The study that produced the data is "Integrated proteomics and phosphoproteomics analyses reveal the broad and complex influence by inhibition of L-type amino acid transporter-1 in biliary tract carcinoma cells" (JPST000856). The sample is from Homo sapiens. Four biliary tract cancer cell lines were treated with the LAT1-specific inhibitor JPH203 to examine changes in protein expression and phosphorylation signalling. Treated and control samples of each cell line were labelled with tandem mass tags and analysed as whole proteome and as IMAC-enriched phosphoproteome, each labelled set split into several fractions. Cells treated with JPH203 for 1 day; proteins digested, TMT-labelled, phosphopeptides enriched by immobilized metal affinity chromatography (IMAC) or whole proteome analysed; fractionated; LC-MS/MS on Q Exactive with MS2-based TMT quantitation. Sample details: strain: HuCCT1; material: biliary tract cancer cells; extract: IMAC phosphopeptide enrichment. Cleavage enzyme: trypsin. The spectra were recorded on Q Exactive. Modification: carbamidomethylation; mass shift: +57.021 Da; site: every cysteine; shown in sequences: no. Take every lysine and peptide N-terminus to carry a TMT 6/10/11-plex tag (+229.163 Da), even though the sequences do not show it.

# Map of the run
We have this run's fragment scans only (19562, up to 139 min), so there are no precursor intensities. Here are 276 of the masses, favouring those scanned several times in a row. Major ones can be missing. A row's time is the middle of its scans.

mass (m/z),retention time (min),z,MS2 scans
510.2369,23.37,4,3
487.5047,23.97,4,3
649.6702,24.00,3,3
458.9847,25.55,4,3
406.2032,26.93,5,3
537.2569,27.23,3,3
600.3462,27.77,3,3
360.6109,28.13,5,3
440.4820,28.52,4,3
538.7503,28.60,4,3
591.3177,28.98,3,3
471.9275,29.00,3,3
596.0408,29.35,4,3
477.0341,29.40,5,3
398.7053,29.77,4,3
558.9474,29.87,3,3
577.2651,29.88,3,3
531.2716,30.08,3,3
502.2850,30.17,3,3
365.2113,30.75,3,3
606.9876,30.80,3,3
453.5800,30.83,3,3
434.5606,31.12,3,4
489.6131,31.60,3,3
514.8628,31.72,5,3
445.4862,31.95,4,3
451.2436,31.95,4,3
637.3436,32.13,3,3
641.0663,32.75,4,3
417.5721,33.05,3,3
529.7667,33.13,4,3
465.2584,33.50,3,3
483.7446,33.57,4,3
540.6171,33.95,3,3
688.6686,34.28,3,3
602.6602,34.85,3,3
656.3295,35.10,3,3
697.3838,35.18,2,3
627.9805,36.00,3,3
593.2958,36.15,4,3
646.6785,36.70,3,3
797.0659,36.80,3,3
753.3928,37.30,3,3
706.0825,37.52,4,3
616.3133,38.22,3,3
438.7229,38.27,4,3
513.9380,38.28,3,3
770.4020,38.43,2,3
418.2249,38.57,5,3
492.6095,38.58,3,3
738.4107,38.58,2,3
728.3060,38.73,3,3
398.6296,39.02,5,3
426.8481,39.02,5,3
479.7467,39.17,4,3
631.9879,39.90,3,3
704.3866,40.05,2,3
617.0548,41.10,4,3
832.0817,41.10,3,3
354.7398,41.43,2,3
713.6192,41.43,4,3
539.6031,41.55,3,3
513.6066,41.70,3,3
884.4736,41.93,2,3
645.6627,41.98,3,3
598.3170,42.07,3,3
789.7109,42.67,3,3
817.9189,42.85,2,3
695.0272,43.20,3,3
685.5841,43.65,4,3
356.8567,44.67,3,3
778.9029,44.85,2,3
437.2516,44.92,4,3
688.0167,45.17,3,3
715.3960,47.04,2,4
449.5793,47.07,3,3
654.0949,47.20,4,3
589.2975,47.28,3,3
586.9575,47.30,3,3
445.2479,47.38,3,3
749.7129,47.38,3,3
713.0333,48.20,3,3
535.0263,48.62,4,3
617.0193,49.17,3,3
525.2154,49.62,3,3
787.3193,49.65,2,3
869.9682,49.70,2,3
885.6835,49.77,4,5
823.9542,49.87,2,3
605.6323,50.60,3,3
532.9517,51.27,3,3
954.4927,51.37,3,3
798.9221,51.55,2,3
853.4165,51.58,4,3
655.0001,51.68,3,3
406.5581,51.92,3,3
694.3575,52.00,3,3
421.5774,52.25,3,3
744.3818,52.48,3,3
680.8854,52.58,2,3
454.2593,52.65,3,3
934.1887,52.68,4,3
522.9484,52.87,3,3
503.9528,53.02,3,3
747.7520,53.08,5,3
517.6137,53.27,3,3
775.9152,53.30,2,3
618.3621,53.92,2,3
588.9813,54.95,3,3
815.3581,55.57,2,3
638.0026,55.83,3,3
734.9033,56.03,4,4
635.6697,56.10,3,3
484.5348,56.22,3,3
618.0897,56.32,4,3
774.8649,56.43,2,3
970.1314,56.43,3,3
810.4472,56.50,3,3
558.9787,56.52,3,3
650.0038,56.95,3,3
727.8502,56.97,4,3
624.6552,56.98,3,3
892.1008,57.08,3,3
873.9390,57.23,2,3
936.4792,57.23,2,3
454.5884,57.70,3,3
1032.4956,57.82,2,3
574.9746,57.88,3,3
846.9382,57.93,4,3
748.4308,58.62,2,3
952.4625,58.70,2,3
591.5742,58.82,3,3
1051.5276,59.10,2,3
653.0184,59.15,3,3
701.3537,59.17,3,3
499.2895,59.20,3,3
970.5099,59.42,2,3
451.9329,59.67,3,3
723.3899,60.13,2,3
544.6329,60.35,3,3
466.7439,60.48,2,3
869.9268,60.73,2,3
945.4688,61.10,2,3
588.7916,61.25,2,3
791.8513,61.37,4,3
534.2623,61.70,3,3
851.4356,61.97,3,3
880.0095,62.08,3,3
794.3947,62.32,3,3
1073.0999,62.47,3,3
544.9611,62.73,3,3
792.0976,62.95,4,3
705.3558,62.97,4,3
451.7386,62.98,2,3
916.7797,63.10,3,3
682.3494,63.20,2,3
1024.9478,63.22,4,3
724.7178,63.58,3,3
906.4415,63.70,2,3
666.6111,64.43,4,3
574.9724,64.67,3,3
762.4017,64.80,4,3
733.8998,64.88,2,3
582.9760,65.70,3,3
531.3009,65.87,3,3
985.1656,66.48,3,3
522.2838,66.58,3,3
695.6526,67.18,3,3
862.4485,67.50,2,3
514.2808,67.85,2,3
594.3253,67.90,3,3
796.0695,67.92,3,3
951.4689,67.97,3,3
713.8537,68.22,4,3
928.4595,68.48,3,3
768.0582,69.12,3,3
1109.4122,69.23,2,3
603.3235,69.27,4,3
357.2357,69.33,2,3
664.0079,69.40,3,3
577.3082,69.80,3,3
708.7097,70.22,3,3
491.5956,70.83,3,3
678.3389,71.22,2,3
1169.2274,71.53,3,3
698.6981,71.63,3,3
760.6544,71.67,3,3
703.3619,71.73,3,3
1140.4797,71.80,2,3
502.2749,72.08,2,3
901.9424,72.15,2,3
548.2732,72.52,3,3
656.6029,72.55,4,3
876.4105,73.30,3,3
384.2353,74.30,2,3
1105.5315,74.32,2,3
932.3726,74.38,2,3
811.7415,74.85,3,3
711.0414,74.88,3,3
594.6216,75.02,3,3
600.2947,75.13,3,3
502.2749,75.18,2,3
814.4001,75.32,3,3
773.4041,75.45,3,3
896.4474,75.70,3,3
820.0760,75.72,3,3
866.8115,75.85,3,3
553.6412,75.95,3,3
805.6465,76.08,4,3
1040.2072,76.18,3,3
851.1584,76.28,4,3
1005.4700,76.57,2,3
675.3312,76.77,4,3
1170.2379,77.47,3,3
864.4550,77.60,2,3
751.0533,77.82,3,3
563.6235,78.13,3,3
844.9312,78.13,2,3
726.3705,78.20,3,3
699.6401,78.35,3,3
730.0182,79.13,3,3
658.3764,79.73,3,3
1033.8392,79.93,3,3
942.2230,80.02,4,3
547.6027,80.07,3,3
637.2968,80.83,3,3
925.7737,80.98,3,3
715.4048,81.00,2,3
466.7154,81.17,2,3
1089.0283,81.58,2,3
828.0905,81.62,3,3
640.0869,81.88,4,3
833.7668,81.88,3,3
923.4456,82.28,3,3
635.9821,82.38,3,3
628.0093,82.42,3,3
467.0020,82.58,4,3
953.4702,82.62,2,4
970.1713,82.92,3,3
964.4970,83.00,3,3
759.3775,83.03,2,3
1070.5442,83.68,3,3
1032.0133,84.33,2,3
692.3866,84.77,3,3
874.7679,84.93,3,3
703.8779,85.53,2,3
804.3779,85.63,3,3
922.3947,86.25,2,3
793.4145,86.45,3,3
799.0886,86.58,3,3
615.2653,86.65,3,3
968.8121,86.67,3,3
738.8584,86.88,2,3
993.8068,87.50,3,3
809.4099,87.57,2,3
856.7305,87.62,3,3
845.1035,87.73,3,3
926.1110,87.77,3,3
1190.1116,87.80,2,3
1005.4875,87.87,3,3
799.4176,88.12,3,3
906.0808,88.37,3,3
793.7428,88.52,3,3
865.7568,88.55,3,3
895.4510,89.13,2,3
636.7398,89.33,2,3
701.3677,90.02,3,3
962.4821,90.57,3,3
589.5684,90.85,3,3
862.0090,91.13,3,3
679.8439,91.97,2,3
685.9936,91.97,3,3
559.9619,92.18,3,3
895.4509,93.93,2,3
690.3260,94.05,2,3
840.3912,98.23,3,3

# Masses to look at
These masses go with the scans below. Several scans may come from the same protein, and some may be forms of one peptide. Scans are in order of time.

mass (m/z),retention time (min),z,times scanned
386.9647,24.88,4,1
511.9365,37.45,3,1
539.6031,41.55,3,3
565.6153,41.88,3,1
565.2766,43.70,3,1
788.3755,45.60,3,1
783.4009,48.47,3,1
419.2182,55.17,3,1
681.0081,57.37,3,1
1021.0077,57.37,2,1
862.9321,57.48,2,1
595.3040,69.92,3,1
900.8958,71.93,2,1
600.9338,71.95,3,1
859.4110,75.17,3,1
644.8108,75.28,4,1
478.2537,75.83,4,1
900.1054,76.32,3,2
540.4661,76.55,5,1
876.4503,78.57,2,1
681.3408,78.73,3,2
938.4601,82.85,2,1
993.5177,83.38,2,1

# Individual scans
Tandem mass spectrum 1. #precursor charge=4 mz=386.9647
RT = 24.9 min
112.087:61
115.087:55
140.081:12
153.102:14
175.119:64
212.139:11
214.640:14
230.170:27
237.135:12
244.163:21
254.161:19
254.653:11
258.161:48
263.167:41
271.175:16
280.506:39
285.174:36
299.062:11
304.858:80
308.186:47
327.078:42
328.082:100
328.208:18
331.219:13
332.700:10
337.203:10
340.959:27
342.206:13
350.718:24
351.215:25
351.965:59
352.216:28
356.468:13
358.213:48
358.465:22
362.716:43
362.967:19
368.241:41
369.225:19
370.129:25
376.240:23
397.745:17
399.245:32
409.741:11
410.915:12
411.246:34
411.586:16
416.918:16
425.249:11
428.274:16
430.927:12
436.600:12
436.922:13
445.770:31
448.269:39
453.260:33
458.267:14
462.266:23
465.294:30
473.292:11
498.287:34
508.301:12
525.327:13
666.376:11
Fragment assignments: 112.087: R-NH3 immonium | 175.119: y1 | 214.640: y3(2+) | 230.170: cleaved tag | 254.653: y4-NH3(2+) | 258.161: b2(2+) | 263.167: y4(2+) | 280.506: b5(3+) | 331.219: y2 | 342.206: b4(2+) | 351.215: int. PPR | 411.246: y3-NH3 | 428.274: y3 | 498.287: b2-NH3 | 508.301: y4-NH3 | 525.327: y4 | 666.376: b4-NH3
Assignment: ERPART(+79.97)PPRR
How sure: 0.99
Source protein: Zinc finger CCCH domain-containing protein 18 (ZC3H18, Q86VM9)

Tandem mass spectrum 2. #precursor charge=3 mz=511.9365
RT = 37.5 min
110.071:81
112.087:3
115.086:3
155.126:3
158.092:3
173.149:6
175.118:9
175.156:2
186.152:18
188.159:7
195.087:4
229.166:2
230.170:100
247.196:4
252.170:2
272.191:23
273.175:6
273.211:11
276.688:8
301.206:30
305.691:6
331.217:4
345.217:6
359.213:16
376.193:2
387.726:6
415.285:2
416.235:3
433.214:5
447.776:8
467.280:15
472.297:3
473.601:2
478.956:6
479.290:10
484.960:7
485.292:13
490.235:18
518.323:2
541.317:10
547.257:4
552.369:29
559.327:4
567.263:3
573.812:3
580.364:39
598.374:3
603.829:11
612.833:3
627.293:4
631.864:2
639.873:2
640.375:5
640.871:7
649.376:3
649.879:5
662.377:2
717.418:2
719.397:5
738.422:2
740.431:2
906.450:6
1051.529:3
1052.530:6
Fragment assignments: no assignments
Assignment: unassigned

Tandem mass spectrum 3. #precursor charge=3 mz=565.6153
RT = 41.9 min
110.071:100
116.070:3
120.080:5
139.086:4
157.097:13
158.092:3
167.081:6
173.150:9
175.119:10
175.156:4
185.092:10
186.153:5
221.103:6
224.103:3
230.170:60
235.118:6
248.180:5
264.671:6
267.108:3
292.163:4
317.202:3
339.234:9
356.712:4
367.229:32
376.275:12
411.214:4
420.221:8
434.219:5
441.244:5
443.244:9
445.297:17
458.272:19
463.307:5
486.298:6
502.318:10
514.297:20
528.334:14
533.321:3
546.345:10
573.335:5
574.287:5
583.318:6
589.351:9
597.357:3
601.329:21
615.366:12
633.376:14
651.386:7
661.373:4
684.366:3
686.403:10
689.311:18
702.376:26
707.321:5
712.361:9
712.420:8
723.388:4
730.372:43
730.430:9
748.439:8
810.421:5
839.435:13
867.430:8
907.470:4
Fragment assignments: 110.071: H immonium | 120.080: F immonium | 157.097: int. PS-CO | 167.081: int. PS-H2O | 185.092: int. PS | 230.170: cleaved tag | 235.118: int. HP | 267.108: int. EH | 292.163: b3-H2O(2+) | 339.234: a1 | 367.229: b1 | 376.275: y1 | 434.219: b5(2+) | 445.297: y2-H2O | 463.307: y2 | 486.298: a2 | 514.297: b2 | 546.345: y3-H3PO4 | 573.335: a3 | 583.318: b3-H2O | 601.329: b3 | 633.376: y4-H3PO4 | 702.376: a4 | 712.361: b4-H2O | 730.372: b4 | 730.430: y5-H3PO4 | 839.435: a5 | 867.430: b5
Assignment: HFSEHPST(+79.97)SK
How sure: 0.55
Next best: HFSEHPSTS(+79.97)K [0.35]; HFSEHPS(+79.97)TSK [0.10]
The fragments leave the site open.
Source protein: 17S U2 SnRNP complex component HTATSF1 (HTATSF1, O43719)

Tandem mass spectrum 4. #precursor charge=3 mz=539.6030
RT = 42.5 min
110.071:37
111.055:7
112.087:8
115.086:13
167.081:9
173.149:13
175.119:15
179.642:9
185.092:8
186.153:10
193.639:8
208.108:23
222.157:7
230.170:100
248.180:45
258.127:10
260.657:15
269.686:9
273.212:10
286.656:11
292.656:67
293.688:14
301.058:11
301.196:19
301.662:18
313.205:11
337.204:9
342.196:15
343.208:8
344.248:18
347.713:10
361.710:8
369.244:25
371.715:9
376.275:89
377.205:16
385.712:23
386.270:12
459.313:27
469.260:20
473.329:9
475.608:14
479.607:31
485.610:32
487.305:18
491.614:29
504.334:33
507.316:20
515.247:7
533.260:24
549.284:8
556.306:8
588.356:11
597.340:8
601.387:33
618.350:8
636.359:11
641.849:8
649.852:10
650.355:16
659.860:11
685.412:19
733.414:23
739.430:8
Fragment assignments: 112.087: R-NH3 immonium | 193.639: b1(2+) | 230.170: cleaved tag | 376.275: y1 | 386.270: b1 | 507.316: y2 | 618.350: y3-H2O | 636.359: y3 | 733.414: y4
Assignment: RPM(+15.99)SS(+79.97)PEMK
How sure: 0.65
Next best: RPM(+15.99)S(+79.97)SPEMK [0.25]
The fragments leave the site open.
Source protein: Host cell factor 1 (HCFC1, P51610)

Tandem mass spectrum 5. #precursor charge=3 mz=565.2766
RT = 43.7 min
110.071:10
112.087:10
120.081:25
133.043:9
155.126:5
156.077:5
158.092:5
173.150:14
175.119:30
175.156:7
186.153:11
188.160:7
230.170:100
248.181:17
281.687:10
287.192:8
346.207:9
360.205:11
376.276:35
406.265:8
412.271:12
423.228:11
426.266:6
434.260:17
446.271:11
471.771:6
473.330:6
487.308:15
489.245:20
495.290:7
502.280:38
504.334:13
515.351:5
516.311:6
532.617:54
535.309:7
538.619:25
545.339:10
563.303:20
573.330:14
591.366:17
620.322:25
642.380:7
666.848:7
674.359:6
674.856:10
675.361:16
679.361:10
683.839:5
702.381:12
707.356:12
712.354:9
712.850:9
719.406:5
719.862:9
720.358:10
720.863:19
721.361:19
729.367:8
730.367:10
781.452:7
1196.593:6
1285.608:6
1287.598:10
Fragment assignments: 112.087: R-NH3 immonium | 120.081: F immonium | 133.043: C(cam) immonium | 230.170: cleaved tag | 360.205: b4(2+) | 376.276: y1 | 423.228: b6-H3PO4(2+) | 426.266: b2-NH3 | 487.308: y2-NH3 | 504.334: y2 | 532.617: precursor-H3PO4(3+) | 573.330: b3-NH3 | 591.366: y3 | 702.381: b4-NH3 | 719.406: b4
Assignment: RGFEGS(+79.97)CSQK
How sure: 0.98
Source protein: 17S U2 SnRNP complex component HTATSF1 (HTATSF1, O43719)

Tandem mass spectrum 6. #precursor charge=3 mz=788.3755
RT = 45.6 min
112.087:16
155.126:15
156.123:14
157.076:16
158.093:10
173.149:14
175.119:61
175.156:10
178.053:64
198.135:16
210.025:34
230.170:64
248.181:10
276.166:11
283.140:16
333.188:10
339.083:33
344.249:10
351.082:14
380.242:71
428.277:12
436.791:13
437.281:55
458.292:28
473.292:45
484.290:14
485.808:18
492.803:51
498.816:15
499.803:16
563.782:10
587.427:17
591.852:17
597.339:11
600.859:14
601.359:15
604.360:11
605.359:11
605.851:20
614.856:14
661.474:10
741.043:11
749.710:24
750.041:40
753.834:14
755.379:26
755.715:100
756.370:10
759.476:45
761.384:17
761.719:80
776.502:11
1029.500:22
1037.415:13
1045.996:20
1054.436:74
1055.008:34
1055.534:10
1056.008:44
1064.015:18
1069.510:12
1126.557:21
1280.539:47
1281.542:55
Fragment assignments: no assignments
Assignment: no reliable match

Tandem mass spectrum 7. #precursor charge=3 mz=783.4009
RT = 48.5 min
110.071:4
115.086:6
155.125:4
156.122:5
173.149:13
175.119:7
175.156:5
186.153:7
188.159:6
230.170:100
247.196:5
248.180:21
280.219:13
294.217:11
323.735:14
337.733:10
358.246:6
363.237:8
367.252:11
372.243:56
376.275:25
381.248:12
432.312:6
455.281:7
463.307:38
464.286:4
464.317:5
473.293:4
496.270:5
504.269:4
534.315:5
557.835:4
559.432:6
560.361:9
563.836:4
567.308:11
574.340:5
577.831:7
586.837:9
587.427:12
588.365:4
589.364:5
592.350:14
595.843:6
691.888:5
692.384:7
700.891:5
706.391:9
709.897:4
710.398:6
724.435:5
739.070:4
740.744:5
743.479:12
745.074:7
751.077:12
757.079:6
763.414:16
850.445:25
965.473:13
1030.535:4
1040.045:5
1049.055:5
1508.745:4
Fragment assignments: 230.170: cleaved tag | 294.217: b1(2+) | 337.733: b2(2+) | 372.243: b3-H3PO4(2+) | 376.275: y1 | 463.307: y2 | 464.286: b5-H3PO4(2+) | 504.269: b5-H2O(2+) | 559.432: a1 | 574.340: y3-H2O | 586.837: b8-H3PO4(2+) | 587.427: b1 | 592.350: y3 | 700.891: b10-H3PO4(2+) | 706.391: y4 | 743.479: b3-H3PO4 | 763.414: y5 | 850.445: y6 | 965.473: y7
Assignment: KSS(+79.97)PSTGSLDSGNESK
How sure: 0.80
Next best: KSSPS(+79.97)TGSLDSGNESK [0.05]; KSSPSTGS(+79.97)LDSGNESK [0.05]
The fragments leave the site open.
Source protein: Arf-GAP with coiled-coil, ANK repeat and PH domain-containing protein 2 (ACAP2, Q15057)

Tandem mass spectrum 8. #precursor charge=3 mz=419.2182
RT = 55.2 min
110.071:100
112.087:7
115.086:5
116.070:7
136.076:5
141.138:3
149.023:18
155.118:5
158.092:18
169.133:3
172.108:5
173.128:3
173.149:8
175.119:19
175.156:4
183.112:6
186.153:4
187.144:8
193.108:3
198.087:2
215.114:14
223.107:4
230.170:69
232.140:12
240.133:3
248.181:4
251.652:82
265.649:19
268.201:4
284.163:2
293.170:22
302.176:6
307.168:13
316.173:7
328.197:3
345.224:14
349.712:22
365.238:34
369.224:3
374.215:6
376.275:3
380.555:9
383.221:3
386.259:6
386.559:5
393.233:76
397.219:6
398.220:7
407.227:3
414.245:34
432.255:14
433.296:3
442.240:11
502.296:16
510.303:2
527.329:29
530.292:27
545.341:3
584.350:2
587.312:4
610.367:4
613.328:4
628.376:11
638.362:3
Fragment assignments: 110.071: H immonium | 112.087: R-NH3 immonium | 136.076: Y immonium | 158.092: y1-NH3 | 175.119: y1 | 215.114: y2-NH3 | 230.170: cleaved tag | 232.140: y2 | 265.649: b2(2+) | 307.168: b3-H3PO4(2+) | 328.197: y3-NH3 | 345.224: y3 | 365.238: a1 | 383.221: y7-H3PO4(2+) | 386.559: precursor-H3PO4(3+) | 393.233: b1 | 407.227: b5-H3PO4(2+) | 414.245: y4-H2O | 432.255: y4 | 502.296: a2 | 527.329: y5-H2O | 530.292: b2 | 545.341: y5 | 613.328: b3-H3PO4 | 628.376: y6-H3PO4
Assignment: YHT(+79.97)LSLGR
How sure: 0.60
Next best: YHTLS(+79.97)LGR [0.40]
The fragments leave the site open.
Source protein: Ubiquitin carboxyl-terminal hydrolase 43 (USP43, Q70EL4)

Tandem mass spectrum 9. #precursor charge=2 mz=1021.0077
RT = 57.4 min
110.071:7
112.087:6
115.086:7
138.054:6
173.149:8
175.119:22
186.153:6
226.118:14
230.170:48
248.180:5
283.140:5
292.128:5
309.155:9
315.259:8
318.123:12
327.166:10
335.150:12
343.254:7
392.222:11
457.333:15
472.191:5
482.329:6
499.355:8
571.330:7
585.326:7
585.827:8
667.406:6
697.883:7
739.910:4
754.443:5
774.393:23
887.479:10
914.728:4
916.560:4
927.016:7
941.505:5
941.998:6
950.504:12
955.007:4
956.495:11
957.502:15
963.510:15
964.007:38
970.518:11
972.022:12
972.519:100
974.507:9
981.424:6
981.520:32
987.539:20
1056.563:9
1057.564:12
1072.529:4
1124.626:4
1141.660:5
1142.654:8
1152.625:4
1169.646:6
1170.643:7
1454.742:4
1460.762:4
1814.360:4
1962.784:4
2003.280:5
Fragment assignments: 112.087: R-NH3 immonium | 175.119: y1 | 230.170: cleaved tag | 309.155: int. PQT-H2O | 315.259: a1 | 318.123: y2-NH3 | 327.166: int. PQT | 335.150: y2 | 343.254: b1 | 482.329: b2-NH3 | 499.355: b2 | 585.326: b9-H3PO4(2+) | 585.827: b9-H3PO4(2+)+i | 667.406: b4-NH3 | 697.883: b11-H3PO4(2+) | 754.443: b5-NH3 | 774.393: y6 | 887.479: y7 | 956.495: y8-H3PO4 | 970.518: b7-NH3 | 972.022: precursor-H3PO4(2+) | 987.539: b7 | 1056.563: b8-H3PO4 | 1057.564: b8-H3PO4+i | 1169.646: b9-H3PO4 | 1170.643: b9-H3PO4+i
Assignment: LRGQSTDS(+79.97)LPQTICR
How sure: 0.99
Source protein: FERM domain-containing protein 6 (FRMD6, Q96NE9)

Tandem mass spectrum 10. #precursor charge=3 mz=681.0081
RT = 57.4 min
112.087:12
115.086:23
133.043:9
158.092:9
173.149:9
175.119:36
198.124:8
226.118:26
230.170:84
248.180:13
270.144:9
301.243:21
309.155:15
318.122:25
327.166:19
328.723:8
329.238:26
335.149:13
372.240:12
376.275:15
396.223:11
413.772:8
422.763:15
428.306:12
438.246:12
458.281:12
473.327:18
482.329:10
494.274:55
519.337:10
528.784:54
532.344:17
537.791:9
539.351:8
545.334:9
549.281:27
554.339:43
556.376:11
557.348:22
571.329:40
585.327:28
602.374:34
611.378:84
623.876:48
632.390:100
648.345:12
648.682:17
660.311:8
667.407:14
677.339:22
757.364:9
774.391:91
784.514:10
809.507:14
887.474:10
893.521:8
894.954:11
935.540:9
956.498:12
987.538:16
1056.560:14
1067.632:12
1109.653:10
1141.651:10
The same neutral mass as scan 9, in a different charge state and at about the same time. Shared peaks include scan 9's b7, y1, y2, y6 and y7.
Fragment assignments: 112.087: R-NH3 immonium | 133.043: C(cam) immonium | 158.092: y1-NH3 | 175.119: y1 | 230.170: cleaved tag | 309.155: int. PQT-H2O | 318.122: y2-NH3 | 327.166: int. PQT | 335.149: y2 | 482.329: b2-NH3 | 494.274: b7(2+) | 528.784: b8-H3PO4(2+) | 539.351: b3-NH3 | 549.281: y4 | 556.376: b3 | 585.327: b9-H3PO4(2+) | 648.345: precursor-H3PO4(3+) | 648.682: precursor-H3PO4(3+)+i | 660.311: y5-NH3 | 667.407: b4-NH3 | 677.339: y5 | 757.364: y6-NH3 | 774.391: y6 | 887.474: y7 | 956.498: y8-H3PO4 | 987.538: b7 | 1056.560: b8-H3PO4
Assignment: LRGQSTDS(+79.97)LPQTICR
How sure: 0.99
Source protein: FERM domain-containing protein 6 (FRMD6, Q96NE9)

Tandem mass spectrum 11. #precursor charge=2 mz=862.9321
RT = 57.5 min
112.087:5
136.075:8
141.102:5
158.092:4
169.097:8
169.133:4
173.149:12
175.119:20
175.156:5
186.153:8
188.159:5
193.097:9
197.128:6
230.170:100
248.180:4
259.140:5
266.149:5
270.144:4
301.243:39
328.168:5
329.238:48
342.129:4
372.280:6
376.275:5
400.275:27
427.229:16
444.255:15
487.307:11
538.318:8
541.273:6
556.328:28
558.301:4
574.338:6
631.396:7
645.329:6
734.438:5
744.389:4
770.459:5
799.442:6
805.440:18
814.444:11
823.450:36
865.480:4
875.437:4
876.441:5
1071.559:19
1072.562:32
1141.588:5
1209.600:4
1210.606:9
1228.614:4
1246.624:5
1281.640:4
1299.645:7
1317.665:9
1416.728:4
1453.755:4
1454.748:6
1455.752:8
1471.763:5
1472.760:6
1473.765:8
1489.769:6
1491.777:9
Fragment assignments: 112.087: R-NH3 immonium | 158.092: y1-NH3 | 175.119: y1 | 230.170: cleaved tag | 259.140: y2-NH3 | 270.144: int. PAT | 301.243: a1 | 328.168: int. PVM | 329.238: b1 | 372.280: a2 | 400.275: b2 | 427.229: y4-NH3 | 444.255: y4 | 487.307: b3 | 541.273: y5-NH3 | 556.328: b4-H3PO4 | 558.301: y5 | 645.329: y6 | 875.437: y8 | 1071.559: y10
Assignment: VASS(+79.97)PVMVSNPATR
How sure: 0.99
Source protein: Host cell factor 1 (HCFC1, P51610)

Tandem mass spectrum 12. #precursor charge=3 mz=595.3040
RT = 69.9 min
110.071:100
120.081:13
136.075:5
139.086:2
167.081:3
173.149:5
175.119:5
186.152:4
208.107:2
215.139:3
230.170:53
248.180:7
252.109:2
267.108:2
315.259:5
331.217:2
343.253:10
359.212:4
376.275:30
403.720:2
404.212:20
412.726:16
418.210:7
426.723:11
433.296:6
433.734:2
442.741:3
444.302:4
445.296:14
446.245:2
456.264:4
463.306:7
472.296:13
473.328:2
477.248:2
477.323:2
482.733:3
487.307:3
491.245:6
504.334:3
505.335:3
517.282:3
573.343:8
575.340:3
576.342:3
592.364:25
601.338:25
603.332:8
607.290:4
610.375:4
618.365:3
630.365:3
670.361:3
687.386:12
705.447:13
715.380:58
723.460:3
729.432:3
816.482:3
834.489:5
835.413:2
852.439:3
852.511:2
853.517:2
Fragment assignments: 110.071: H immonium | 120.081: F immonium | 230.170: cleaved tag | 252.109: int. NH | 267.108: int. HE | 315.259: a1 | 343.253: b1 | 376.275: y1 | 418.210: b5-NH3(2+) | 426.723: b5(2+) | 444.302: a2 | 445.296: y2-H3PO4 | 472.296: b2 | 482.733: b6-NH3(2+) | 491.245: b6(2+) | 573.343: a3 | 592.364: y3-H3PO4 | 601.338: b3 | 687.386: a4 | 705.447: y4-H3PO4 | 715.380: b4 | 834.489: y5-H3PO4 | 835.413: b5-NH3 | 852.439: b5
Assignment: LEENHELFS(+79.97)K
How sure: 0.99
Source protein: Gamma-adducin (ADD3, Q9UEY8)

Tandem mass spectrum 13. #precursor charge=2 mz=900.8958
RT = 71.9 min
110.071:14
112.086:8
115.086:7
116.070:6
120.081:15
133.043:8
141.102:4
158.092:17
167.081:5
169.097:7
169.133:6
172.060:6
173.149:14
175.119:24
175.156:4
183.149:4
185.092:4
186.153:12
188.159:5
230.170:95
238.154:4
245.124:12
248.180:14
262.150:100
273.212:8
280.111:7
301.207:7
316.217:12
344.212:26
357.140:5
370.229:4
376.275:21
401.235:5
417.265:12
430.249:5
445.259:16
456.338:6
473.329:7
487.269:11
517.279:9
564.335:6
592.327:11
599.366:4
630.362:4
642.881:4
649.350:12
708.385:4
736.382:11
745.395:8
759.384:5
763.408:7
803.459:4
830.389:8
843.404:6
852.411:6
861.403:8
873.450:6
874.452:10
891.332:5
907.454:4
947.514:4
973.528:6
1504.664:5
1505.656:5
Fragment assignments: 112.086: R-NH3 immonium | 120.081: F immonium | 133.043: C(cam) immonium | 158.092: y1-NH3 | 175.119: y1 | 230.170: cleaved tag | 245.124: y2-NH3 | 262.150: y2 | 316.217: a1 | 344.212: b1 | 417.265: a2 | 445.259: b2 | 564.335: a3 | 592.327: b3 | 649.350: b4 | 708.385: a5 | 736.382: b5
Assignment: NTFGST(+79.97)SLCFDSR
How sure: 0.45
Next best: NTFGSTS(+79.97)LCFDSR [0.45]; NTFGS(+79.97)TSLCFDSR [0.05]
The fragments leave the site open.
Source protein: Exophilin-5 (EXPH5, Q8NEV8)

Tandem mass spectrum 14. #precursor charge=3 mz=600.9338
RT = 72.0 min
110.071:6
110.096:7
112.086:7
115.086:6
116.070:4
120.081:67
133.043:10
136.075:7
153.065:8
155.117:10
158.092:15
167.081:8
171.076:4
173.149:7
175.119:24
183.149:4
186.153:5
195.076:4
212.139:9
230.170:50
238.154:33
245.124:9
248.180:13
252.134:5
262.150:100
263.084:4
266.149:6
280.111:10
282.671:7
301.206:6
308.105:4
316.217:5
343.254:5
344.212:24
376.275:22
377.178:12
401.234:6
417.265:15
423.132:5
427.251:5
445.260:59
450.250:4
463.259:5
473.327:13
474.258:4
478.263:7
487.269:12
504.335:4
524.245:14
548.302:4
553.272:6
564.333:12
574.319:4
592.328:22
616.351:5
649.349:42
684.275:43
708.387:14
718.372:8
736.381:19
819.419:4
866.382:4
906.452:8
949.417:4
Fragment assignments: 112.086: R-NH3 immonium | 120.081: F immonium | 133.043: C(cam) immonium | 158.092: y1-NH3 | 175.119: y1 | 230.170: cleaved tag | 245.124: y2-NH3 | 262.150: y2 | 280.111: int. CF-CO | 308.105: int. CF | 316.217: a1 | 344.212: b1 | 377.178: y3 | 417.265: a2 | 423.132: int. CFD | 427.251: b2-H2O | 445.260: b2 | 524.245: y4 | 564.333: a3 | 574.319: b3-H2O | 592.328: b3 | 649.349: b4 | 684.275: y5 | 708.387: a5 | 718.372: b5-H2O | 736.381: b5 | 819.419: b6-H2O | 866.382: y7-H3PO4 | 906.452: b7-H3PO4
Assignment: NTFGSTS(+79.97)LCFDSR
How sure: 0.70
Next best: NTFGST(+79.97)SLCFDSR [0.25]
The fragments leave the site open.
Source protein: Exophilin-5 (EXPH5, Q8NEV8)

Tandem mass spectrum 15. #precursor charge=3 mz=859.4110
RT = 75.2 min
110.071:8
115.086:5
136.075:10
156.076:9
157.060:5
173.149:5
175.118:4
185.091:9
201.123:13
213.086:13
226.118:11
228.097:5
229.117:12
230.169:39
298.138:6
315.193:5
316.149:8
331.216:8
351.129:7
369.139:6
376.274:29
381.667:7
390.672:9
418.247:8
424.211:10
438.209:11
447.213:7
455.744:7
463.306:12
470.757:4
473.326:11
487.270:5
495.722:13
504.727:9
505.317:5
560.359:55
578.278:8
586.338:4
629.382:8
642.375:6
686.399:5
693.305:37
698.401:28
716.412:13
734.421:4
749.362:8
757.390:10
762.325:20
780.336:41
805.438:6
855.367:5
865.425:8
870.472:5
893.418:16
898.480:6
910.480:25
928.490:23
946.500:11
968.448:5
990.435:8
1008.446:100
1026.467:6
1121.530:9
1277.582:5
Fragment assignments: 185.091: int. PS | 201.123: int. SL | 213.086: int. PD | 229.117: int. LD | 230.169: cleaved tag | 298.138: int. DSL-H2O | 315.193: y4-H3PO4(2+) | 316.149: int. DSL | 331.216: b1 | 376.274: y1 | 418.247: b2 | 463.306: y2 | 504.727: y7-H2O(2+) | 560.359: y3 | 578.278: b3 | 629.382: y4-H3PO4 | 693.305: b4 | 716.412: y5-H3PO4 | 762.325: b5-H2O | 780.336: b5 | 865.425: a6 | 893.418: b6 | 928.490: y7-H3PO4 | 990.435: b7-H2O | 1008.446: b7 | 1026.467: y7 | 1121.530: b8 | 1277.582: b10-H2O
Assignment: TSCDSLDLSSAALPDSS(+79.97)PSK
How sure: 0.95
Source protein: Exophilin-5 (EXPH5, Q8NEV8)

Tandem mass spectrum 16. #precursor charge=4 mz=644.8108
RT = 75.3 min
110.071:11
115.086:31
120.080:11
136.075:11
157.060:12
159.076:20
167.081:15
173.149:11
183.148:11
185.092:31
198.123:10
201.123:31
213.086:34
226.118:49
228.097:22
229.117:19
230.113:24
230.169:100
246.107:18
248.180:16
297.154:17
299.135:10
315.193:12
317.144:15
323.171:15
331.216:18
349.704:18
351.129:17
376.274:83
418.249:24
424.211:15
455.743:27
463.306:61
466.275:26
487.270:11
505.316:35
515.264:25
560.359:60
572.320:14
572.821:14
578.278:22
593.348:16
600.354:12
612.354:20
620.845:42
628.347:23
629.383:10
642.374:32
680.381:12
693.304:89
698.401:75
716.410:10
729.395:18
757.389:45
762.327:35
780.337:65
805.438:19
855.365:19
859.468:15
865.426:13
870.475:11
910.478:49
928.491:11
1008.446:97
The same neutral mass as scan 15, at another charge and at about the same time. Shared peaks include scan 15's b2, b3, b4, b5, b7, y1, y2 and y3.
Fragment assignments: 228.097: int. SSA-H2O | 230.113: int. SAA | 230.169: cleaved tag | 246.107: int. SSA | 315.193: y4-H3PO4(2+) | 317.144: int. SSAA | 331.216: b1 | 376.274: y1 | 418.249: b2 | 463.306: y2 | 560.359: y3 | 578.278: b3 | 629.383: y4-H3PO4 | 693.304: b4 | 716.410: y5-H3PO4 | 762.327: b5-H2O | 780.337: b5 | 928.491: y7-H3PO4 | 1008.446: b7
Assignment: TSCDSLDLSSAALPDSS(+79.97)PSK
How sure: 0.95
Source protein: Exophilin-5 (EXPH5, Q8NEV8)

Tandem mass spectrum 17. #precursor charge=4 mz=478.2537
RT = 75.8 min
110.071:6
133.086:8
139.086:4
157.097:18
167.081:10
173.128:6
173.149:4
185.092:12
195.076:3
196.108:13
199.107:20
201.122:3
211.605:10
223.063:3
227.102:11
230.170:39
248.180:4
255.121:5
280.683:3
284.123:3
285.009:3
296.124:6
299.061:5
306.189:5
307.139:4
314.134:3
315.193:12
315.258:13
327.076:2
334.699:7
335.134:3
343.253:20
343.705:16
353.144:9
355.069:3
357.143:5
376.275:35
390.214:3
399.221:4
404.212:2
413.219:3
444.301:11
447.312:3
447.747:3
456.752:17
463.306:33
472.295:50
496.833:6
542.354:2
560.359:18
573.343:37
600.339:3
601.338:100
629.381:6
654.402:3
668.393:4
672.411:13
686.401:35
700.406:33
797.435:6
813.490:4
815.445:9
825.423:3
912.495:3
Fragment assignments: 157.097: int. SP-CO | 167.081: int. SP-H2O | 173.128: int. LS-CO | 185.092: int. SP | 199.107: int. PE-CO | 201.122: int. LS | 227.102: int. PE | 230.170: cleaved tag | 280.683: y3(2+) | 284.123: int. PEG | 296.124: int. SPE-H2O | 314.134: int. SPE | 315.193: y4-H3PO4(2+) | 315.258: a1 | 343.253: b1 | 343.705: y5-H3PO4(2+) | 376.275: y1 | 444.301: a2 | 456.752: y7-H3PO4(2+) | 463.306: y2 | 472.295: b2 | 542.354: y3-H2O | 560.359: y3 | 573.343: a3 | 601.338: b3 | 629.381: y4-H3PO4 | 672.411: a4 | 686.401: y5-H3PO4 | 700.406: b4 | 813.490: b5 | 815.445: y6-H3PO4 | 912.495: y7-H3PO4
Assignment: IEEVLSPEGS(+79.97)PSK
How sure: 0.99
Source protein: Gamma-adducin (ADD3, Q9UEY8)

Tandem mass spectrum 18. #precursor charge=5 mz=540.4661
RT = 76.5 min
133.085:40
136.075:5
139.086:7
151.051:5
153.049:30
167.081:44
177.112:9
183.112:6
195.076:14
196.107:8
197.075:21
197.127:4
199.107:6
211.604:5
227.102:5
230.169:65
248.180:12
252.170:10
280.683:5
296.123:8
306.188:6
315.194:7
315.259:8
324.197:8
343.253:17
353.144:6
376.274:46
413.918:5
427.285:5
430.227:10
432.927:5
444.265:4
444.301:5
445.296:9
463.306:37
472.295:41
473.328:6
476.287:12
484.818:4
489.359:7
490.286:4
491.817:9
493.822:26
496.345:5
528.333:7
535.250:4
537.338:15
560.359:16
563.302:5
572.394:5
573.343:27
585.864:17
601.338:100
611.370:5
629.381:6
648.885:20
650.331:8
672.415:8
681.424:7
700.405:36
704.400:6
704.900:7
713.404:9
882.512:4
Relative to scan 17, the neutral mass is about 788.31 Da heavier. Shared peaks include scan 17's b1, b2, b3, b4, y1, y2, y3 and y3(2+).
Fragment assignments: 199.107: int. PE-CO | 227.102: int. PE | 230.169: cleaved tag | 280.683: y3(2+) | 315.194: y4-H3PO4(2+) | 315.259: a1 | 343.253: b1 | 376.274: y1 | 444.301: a2 | 445.296: y2-H2O | 463.306: y2 | 472.295: b2 | 493.822: y5-H3PO4(2+) | 537.338: y6-H3PO4(2+) | 560.359: y3 | 573.343: a3 | 585.864: y7-H3PO4(2+) | 601.338: b3 | 629.381: y4-H3PO4 | 672.415: a4 | 700.405: b4 | 882.512: b6-H3PO4
Assignment: IEEVLS(+79.97)PEGS(+79.97)PSKS(+79.97)PSK
How sure: 0.98
Source protein: Gamma-adducin (ADD3, Q9UEY8)

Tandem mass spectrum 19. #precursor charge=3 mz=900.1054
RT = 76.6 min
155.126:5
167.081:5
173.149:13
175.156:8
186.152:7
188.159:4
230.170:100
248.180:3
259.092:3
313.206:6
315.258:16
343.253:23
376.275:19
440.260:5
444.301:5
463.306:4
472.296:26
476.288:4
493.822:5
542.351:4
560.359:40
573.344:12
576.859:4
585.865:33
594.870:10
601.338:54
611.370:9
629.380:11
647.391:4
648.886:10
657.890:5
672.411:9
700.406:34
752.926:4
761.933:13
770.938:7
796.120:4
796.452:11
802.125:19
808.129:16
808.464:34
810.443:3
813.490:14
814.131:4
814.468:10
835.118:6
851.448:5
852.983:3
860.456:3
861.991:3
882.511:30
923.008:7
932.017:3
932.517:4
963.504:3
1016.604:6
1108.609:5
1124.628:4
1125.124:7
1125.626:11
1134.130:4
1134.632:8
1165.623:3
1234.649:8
The same neutral mass as scan 18, at another charge and at about the same time. Recurring here: scan 18's b1, b2, b3, b4, y1, y2 and y3.
Fragment assignments: 230.170: cleaved tag | 259.092: int. EE | 315.258: a1 | 343.253: b1 | 376.275: y1 | 444.301: a2 | 463.306: y2 | 472.296: b2 | 493.822: y5-H3PO4(2+) | 542.351: y3-H2O | 560.359: y3 | 573.344: a3 | 585.865: y7-H3PO4(2+) | 601.338: b3 | 629.380: y4-H3PO4 | 672.411: a4 | 700.406: b4 | 813.490: b5 | 882.511: b6-H3PO4 | 1108.609: b8-H3PO4 | 1165.623: b9-H3PO4
Assignment: IEEVLS(+79.97)PEGS(+79.97)PSKS(+79.97)PSK
How sure: 0.80
Next best: IEEVLS(+79.97)PEGS(+79.97)PS(+79.97)KSPSK [0.10]
The fragments leave the site open.
Source protein: Gamma-adducin (ADD3, Q9UEY8)

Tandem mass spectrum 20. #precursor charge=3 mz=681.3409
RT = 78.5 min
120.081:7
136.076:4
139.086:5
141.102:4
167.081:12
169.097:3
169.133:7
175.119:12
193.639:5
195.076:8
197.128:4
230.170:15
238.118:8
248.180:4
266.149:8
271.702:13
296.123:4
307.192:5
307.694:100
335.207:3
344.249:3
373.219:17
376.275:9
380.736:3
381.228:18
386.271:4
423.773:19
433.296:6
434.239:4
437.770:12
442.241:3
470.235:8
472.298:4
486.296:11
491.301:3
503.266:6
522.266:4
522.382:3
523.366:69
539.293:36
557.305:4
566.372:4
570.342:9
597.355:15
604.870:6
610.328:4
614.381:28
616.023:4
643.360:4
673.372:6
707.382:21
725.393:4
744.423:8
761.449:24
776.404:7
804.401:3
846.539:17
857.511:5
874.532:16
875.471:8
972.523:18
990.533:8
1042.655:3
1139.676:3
Fragment assignments: 120.081: F immonium | 141.102: int. PA-CO | 169.097: int. PA | 169.133: int. PV-CO | 175.119: y1 | 193.639: b1(2+) | 197.128: int. PV | 230.170: cleaved tag | 266.149: int. PAP | 307.694: b3(2+) | 373.219: y3 | 381.228: b4(2+) | 386.271: b1 | 437.770: b5(2+) | 442.241: y4-H3PO4 | 486.296: b6(2+) | 539.293: y5-H3PO4 | 570.342: b8-H3PO4(2+) | 597.355: b3-NH3 | 610.328: y6-H3PO4 | 614.381: b3 | 707.382: y7-H3PO4 | 744.423: b4-NH3 | 761.449: b4 | 846.539: a5 | 857.511: b5-NH3 | 874.532: b5 | 1139.676: b8-H3PO4
Assignment: RIDFIPVS(+79.97)PAPS(+79.97)PTR
How sure: 0.98
Source protein: PPP2R1A-PPP2R2A-interacting phosphatase regulator 1 (PABIR1, Q96E09)

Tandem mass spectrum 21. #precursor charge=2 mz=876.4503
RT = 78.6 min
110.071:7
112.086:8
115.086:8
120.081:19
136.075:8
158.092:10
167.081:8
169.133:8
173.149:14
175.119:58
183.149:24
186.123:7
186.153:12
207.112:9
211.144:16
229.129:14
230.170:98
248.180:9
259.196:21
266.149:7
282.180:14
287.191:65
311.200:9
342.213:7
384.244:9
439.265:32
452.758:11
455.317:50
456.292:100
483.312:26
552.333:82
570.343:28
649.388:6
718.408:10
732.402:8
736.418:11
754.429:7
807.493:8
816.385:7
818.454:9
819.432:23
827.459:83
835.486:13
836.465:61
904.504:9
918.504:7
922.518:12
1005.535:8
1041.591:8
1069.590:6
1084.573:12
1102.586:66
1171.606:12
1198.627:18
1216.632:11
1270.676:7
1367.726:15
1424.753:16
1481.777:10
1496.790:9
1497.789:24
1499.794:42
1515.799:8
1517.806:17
Fragment assignments: 112.086: R-NH3 immonium | 120.081: F immonium | 158.092: y1-NH3 | 175.119: y1 | 183.149: int. PL-CO | 211.144: int. PL | 229.129: y2-NH3 | 230.170: cleaved tag | 259.196: a1 | 282.180: int. PLA | 287.191: b1 | 342.213: y3-NH3 | 384.244: b2 | 439.265: y4-NH3 | 455.317: a3 | 456.292: y4 | 483.312: b3 | 552.333: b4-H2O | 570.343: b4 | 649.388: b5-H2O | 732.402: y6 | 736.418: b6-H2O | 754.429: b6 | 827.459: precursor-H3PO4(2+) | 835.486: b7-H2O | 922.518: b8-H3PO4 | 1069.590: b9-H3PO4 | 1084.573: y10-H3PO4 | 1171.606: y11-H3PO4 | 1198.627: b10-H3PO4 | 1270.676: y12-H3PO4 | 1367.726: y13-H3PO4
Assignment: GPVSPSVS(+79.97)FQ(+0.98)PLAR
How sure: 0.90
Source protein: Mitochondrial antiviral-signaling protein (MAVS, Q7Z434)

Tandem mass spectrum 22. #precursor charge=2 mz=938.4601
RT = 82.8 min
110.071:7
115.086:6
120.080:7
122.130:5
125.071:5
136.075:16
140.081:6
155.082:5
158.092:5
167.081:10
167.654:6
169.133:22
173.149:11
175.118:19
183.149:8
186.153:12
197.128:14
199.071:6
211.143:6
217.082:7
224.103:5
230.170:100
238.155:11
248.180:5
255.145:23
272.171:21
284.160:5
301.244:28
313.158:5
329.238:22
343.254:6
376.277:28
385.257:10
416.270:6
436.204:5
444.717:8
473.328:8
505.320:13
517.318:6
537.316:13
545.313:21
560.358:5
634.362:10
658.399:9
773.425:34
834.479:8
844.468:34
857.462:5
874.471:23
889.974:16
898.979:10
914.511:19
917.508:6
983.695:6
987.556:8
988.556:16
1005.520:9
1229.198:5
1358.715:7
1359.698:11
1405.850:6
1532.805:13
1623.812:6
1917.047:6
Fragment assignments: 136.075: Y immonium | 158.092: y1-NH3 | 175.118: y1 | 230.170: cleaved tag | 255.145: y2-NH3 | 272.171: y2 | 301.244: a1 | 329.238: b1 | 385.257: y3 | 416.270: b2 | 517.318: a3 | 545.313: b3 | 658.399: b4 | 773.425: b5 | 874.471: b6 | 987.556: b7 | 1005.520: y8-H3PO4
Assignment: VSELDTIYCT(+79.97)LPR
How sure: 0.90
Next best: VSELDTIY(+79.97)CTLPR [0.05]
The fragments leave the site open.
Source protein: Exophilin-5 (EXPH5, Q8NEV8)

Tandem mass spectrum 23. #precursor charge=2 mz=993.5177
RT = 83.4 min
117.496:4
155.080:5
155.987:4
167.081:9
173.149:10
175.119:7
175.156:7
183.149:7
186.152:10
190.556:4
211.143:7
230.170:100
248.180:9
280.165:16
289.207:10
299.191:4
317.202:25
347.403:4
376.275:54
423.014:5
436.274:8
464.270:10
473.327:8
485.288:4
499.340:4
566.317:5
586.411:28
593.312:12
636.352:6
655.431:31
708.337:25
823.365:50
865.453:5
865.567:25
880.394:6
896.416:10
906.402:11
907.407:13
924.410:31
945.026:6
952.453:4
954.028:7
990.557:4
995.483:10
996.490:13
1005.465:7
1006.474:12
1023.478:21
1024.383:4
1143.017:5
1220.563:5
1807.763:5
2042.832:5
Fragment assignments: 183.149: int. PL-CO | 211.143: int. PL | 230.170: cleaved tag | 289.207: a1 | 317.202: b1 | 376.275: y1 | 436.274: a2 | 464.270: b2 | 586.411: y3 | 593.312: b3 | 655.431: y4-H3PO4 | 708.337: b4 | 823.365: b5 | 865.567: y6-H3PO4 | 896.416: a6 | 906.402: b6-H2O | 924.410: b6 | 995.483: a7 | 1005.465: b7-H2O | 1023.478: b7
Assignment: SFEDDTVPLS(+79.97)PLK
How sure: 0.99
Source protein: Gamma-adducin (ADD3, Q9UEY8)

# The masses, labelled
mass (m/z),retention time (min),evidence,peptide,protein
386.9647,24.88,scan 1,ERPART(+79.97)PPRR,ZC3H18
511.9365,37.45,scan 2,not assigned,-
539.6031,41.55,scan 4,RPM(+15.99)SS(+79.97)PEMK (site uncertain),HCFC1
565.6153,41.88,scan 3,HFSEHPST(+79.97)SK (site uncertain),HTATSF1
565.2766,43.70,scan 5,RGFEGS(+79.97)CSQK,HTATSF1
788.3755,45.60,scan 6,not assigned,-
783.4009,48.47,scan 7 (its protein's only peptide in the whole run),KSS(+79.97)PSTGSLDSGNESK (site uncertain),ACAP2 (rests on one peptide)
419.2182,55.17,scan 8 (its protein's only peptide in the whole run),YHT(+79.97)LSLGR (site uncertain),USP43 (rests on one peptide)
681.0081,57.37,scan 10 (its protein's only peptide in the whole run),LRGQSTDS(+79.97)LPQTICR,FRMD6 (rests on one peptide)
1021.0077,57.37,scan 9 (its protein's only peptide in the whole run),LRGQSTDS(+79.97)LPQTICR,FRMD6 (rests on one peptide)
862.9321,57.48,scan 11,VASS(+79.97)PVMVSNPATR,HCFC1
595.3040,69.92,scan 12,LEENHELFS(+79.97)K,ADD3
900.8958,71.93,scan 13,NTFGST(+79.97)SLCFDSR (site uncertain),EXPH5
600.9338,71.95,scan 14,NTFGSTS(+79.97)LCFDSR (site uncertain),EXPH5
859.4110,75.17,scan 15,TSCDSLDLSSAALPDSS(+79.97)PSK,EXPH5
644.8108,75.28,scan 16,TSCDSLDLSSAALPDSS(+79.97)PSK,EXPH5
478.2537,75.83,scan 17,IEEVLSPEGS(+79.97)PSK,ADD3
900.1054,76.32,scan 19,IEEVLS(+79.97)PEGS(+79.97)PSKS(+79.97)PSK (site uncertain),ADD3
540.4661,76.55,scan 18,IEEVLS(+79.97)PEGS(+79.97)PSKS(+79.97)PSK,ADD3
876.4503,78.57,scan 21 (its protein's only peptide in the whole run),GPVSPSVS(+79.97)FQ(+0.98)PLAR,MAVS (rests on one peptide)
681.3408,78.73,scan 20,RIDFIPVS(+79.97)PAPS(+79.97)PTR,PABIR1
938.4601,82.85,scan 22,VSELDTIYCT(+79.97)LPR (site uncertain),EXPH5
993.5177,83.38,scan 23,SFEDDTVPLS(+79.97)PLK,ADD3

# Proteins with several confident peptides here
- Scans 3 and 5: 2 peptides of 17S U2 SnRNP complex component HTATSF1 (HTATSF1, O43719). These scans cover residues 401-410 and 474-483 of its 755 residues.
- Scans 4 and 11: 2 peptides of Host cell factor 1 (HCFC1, P51610). These scans cover residues 595-608 and 2016-2024 of its 2035 residues.
- Scans 12, 17, 18, 19 and 23: 4 peptides of Gamma-adducin (ADD3, Q9UEY8). These scans cover residues 414-426, 608-617 and 668-684 of its 706 residues.
- Scans 13, 14, 15, 16 and 22: 3 peptides of Exophilin-5 (EXPH5, Q8NEV8). These scans cover residues 314-326, 872-891 and 1012-1024 of its 1989 residues.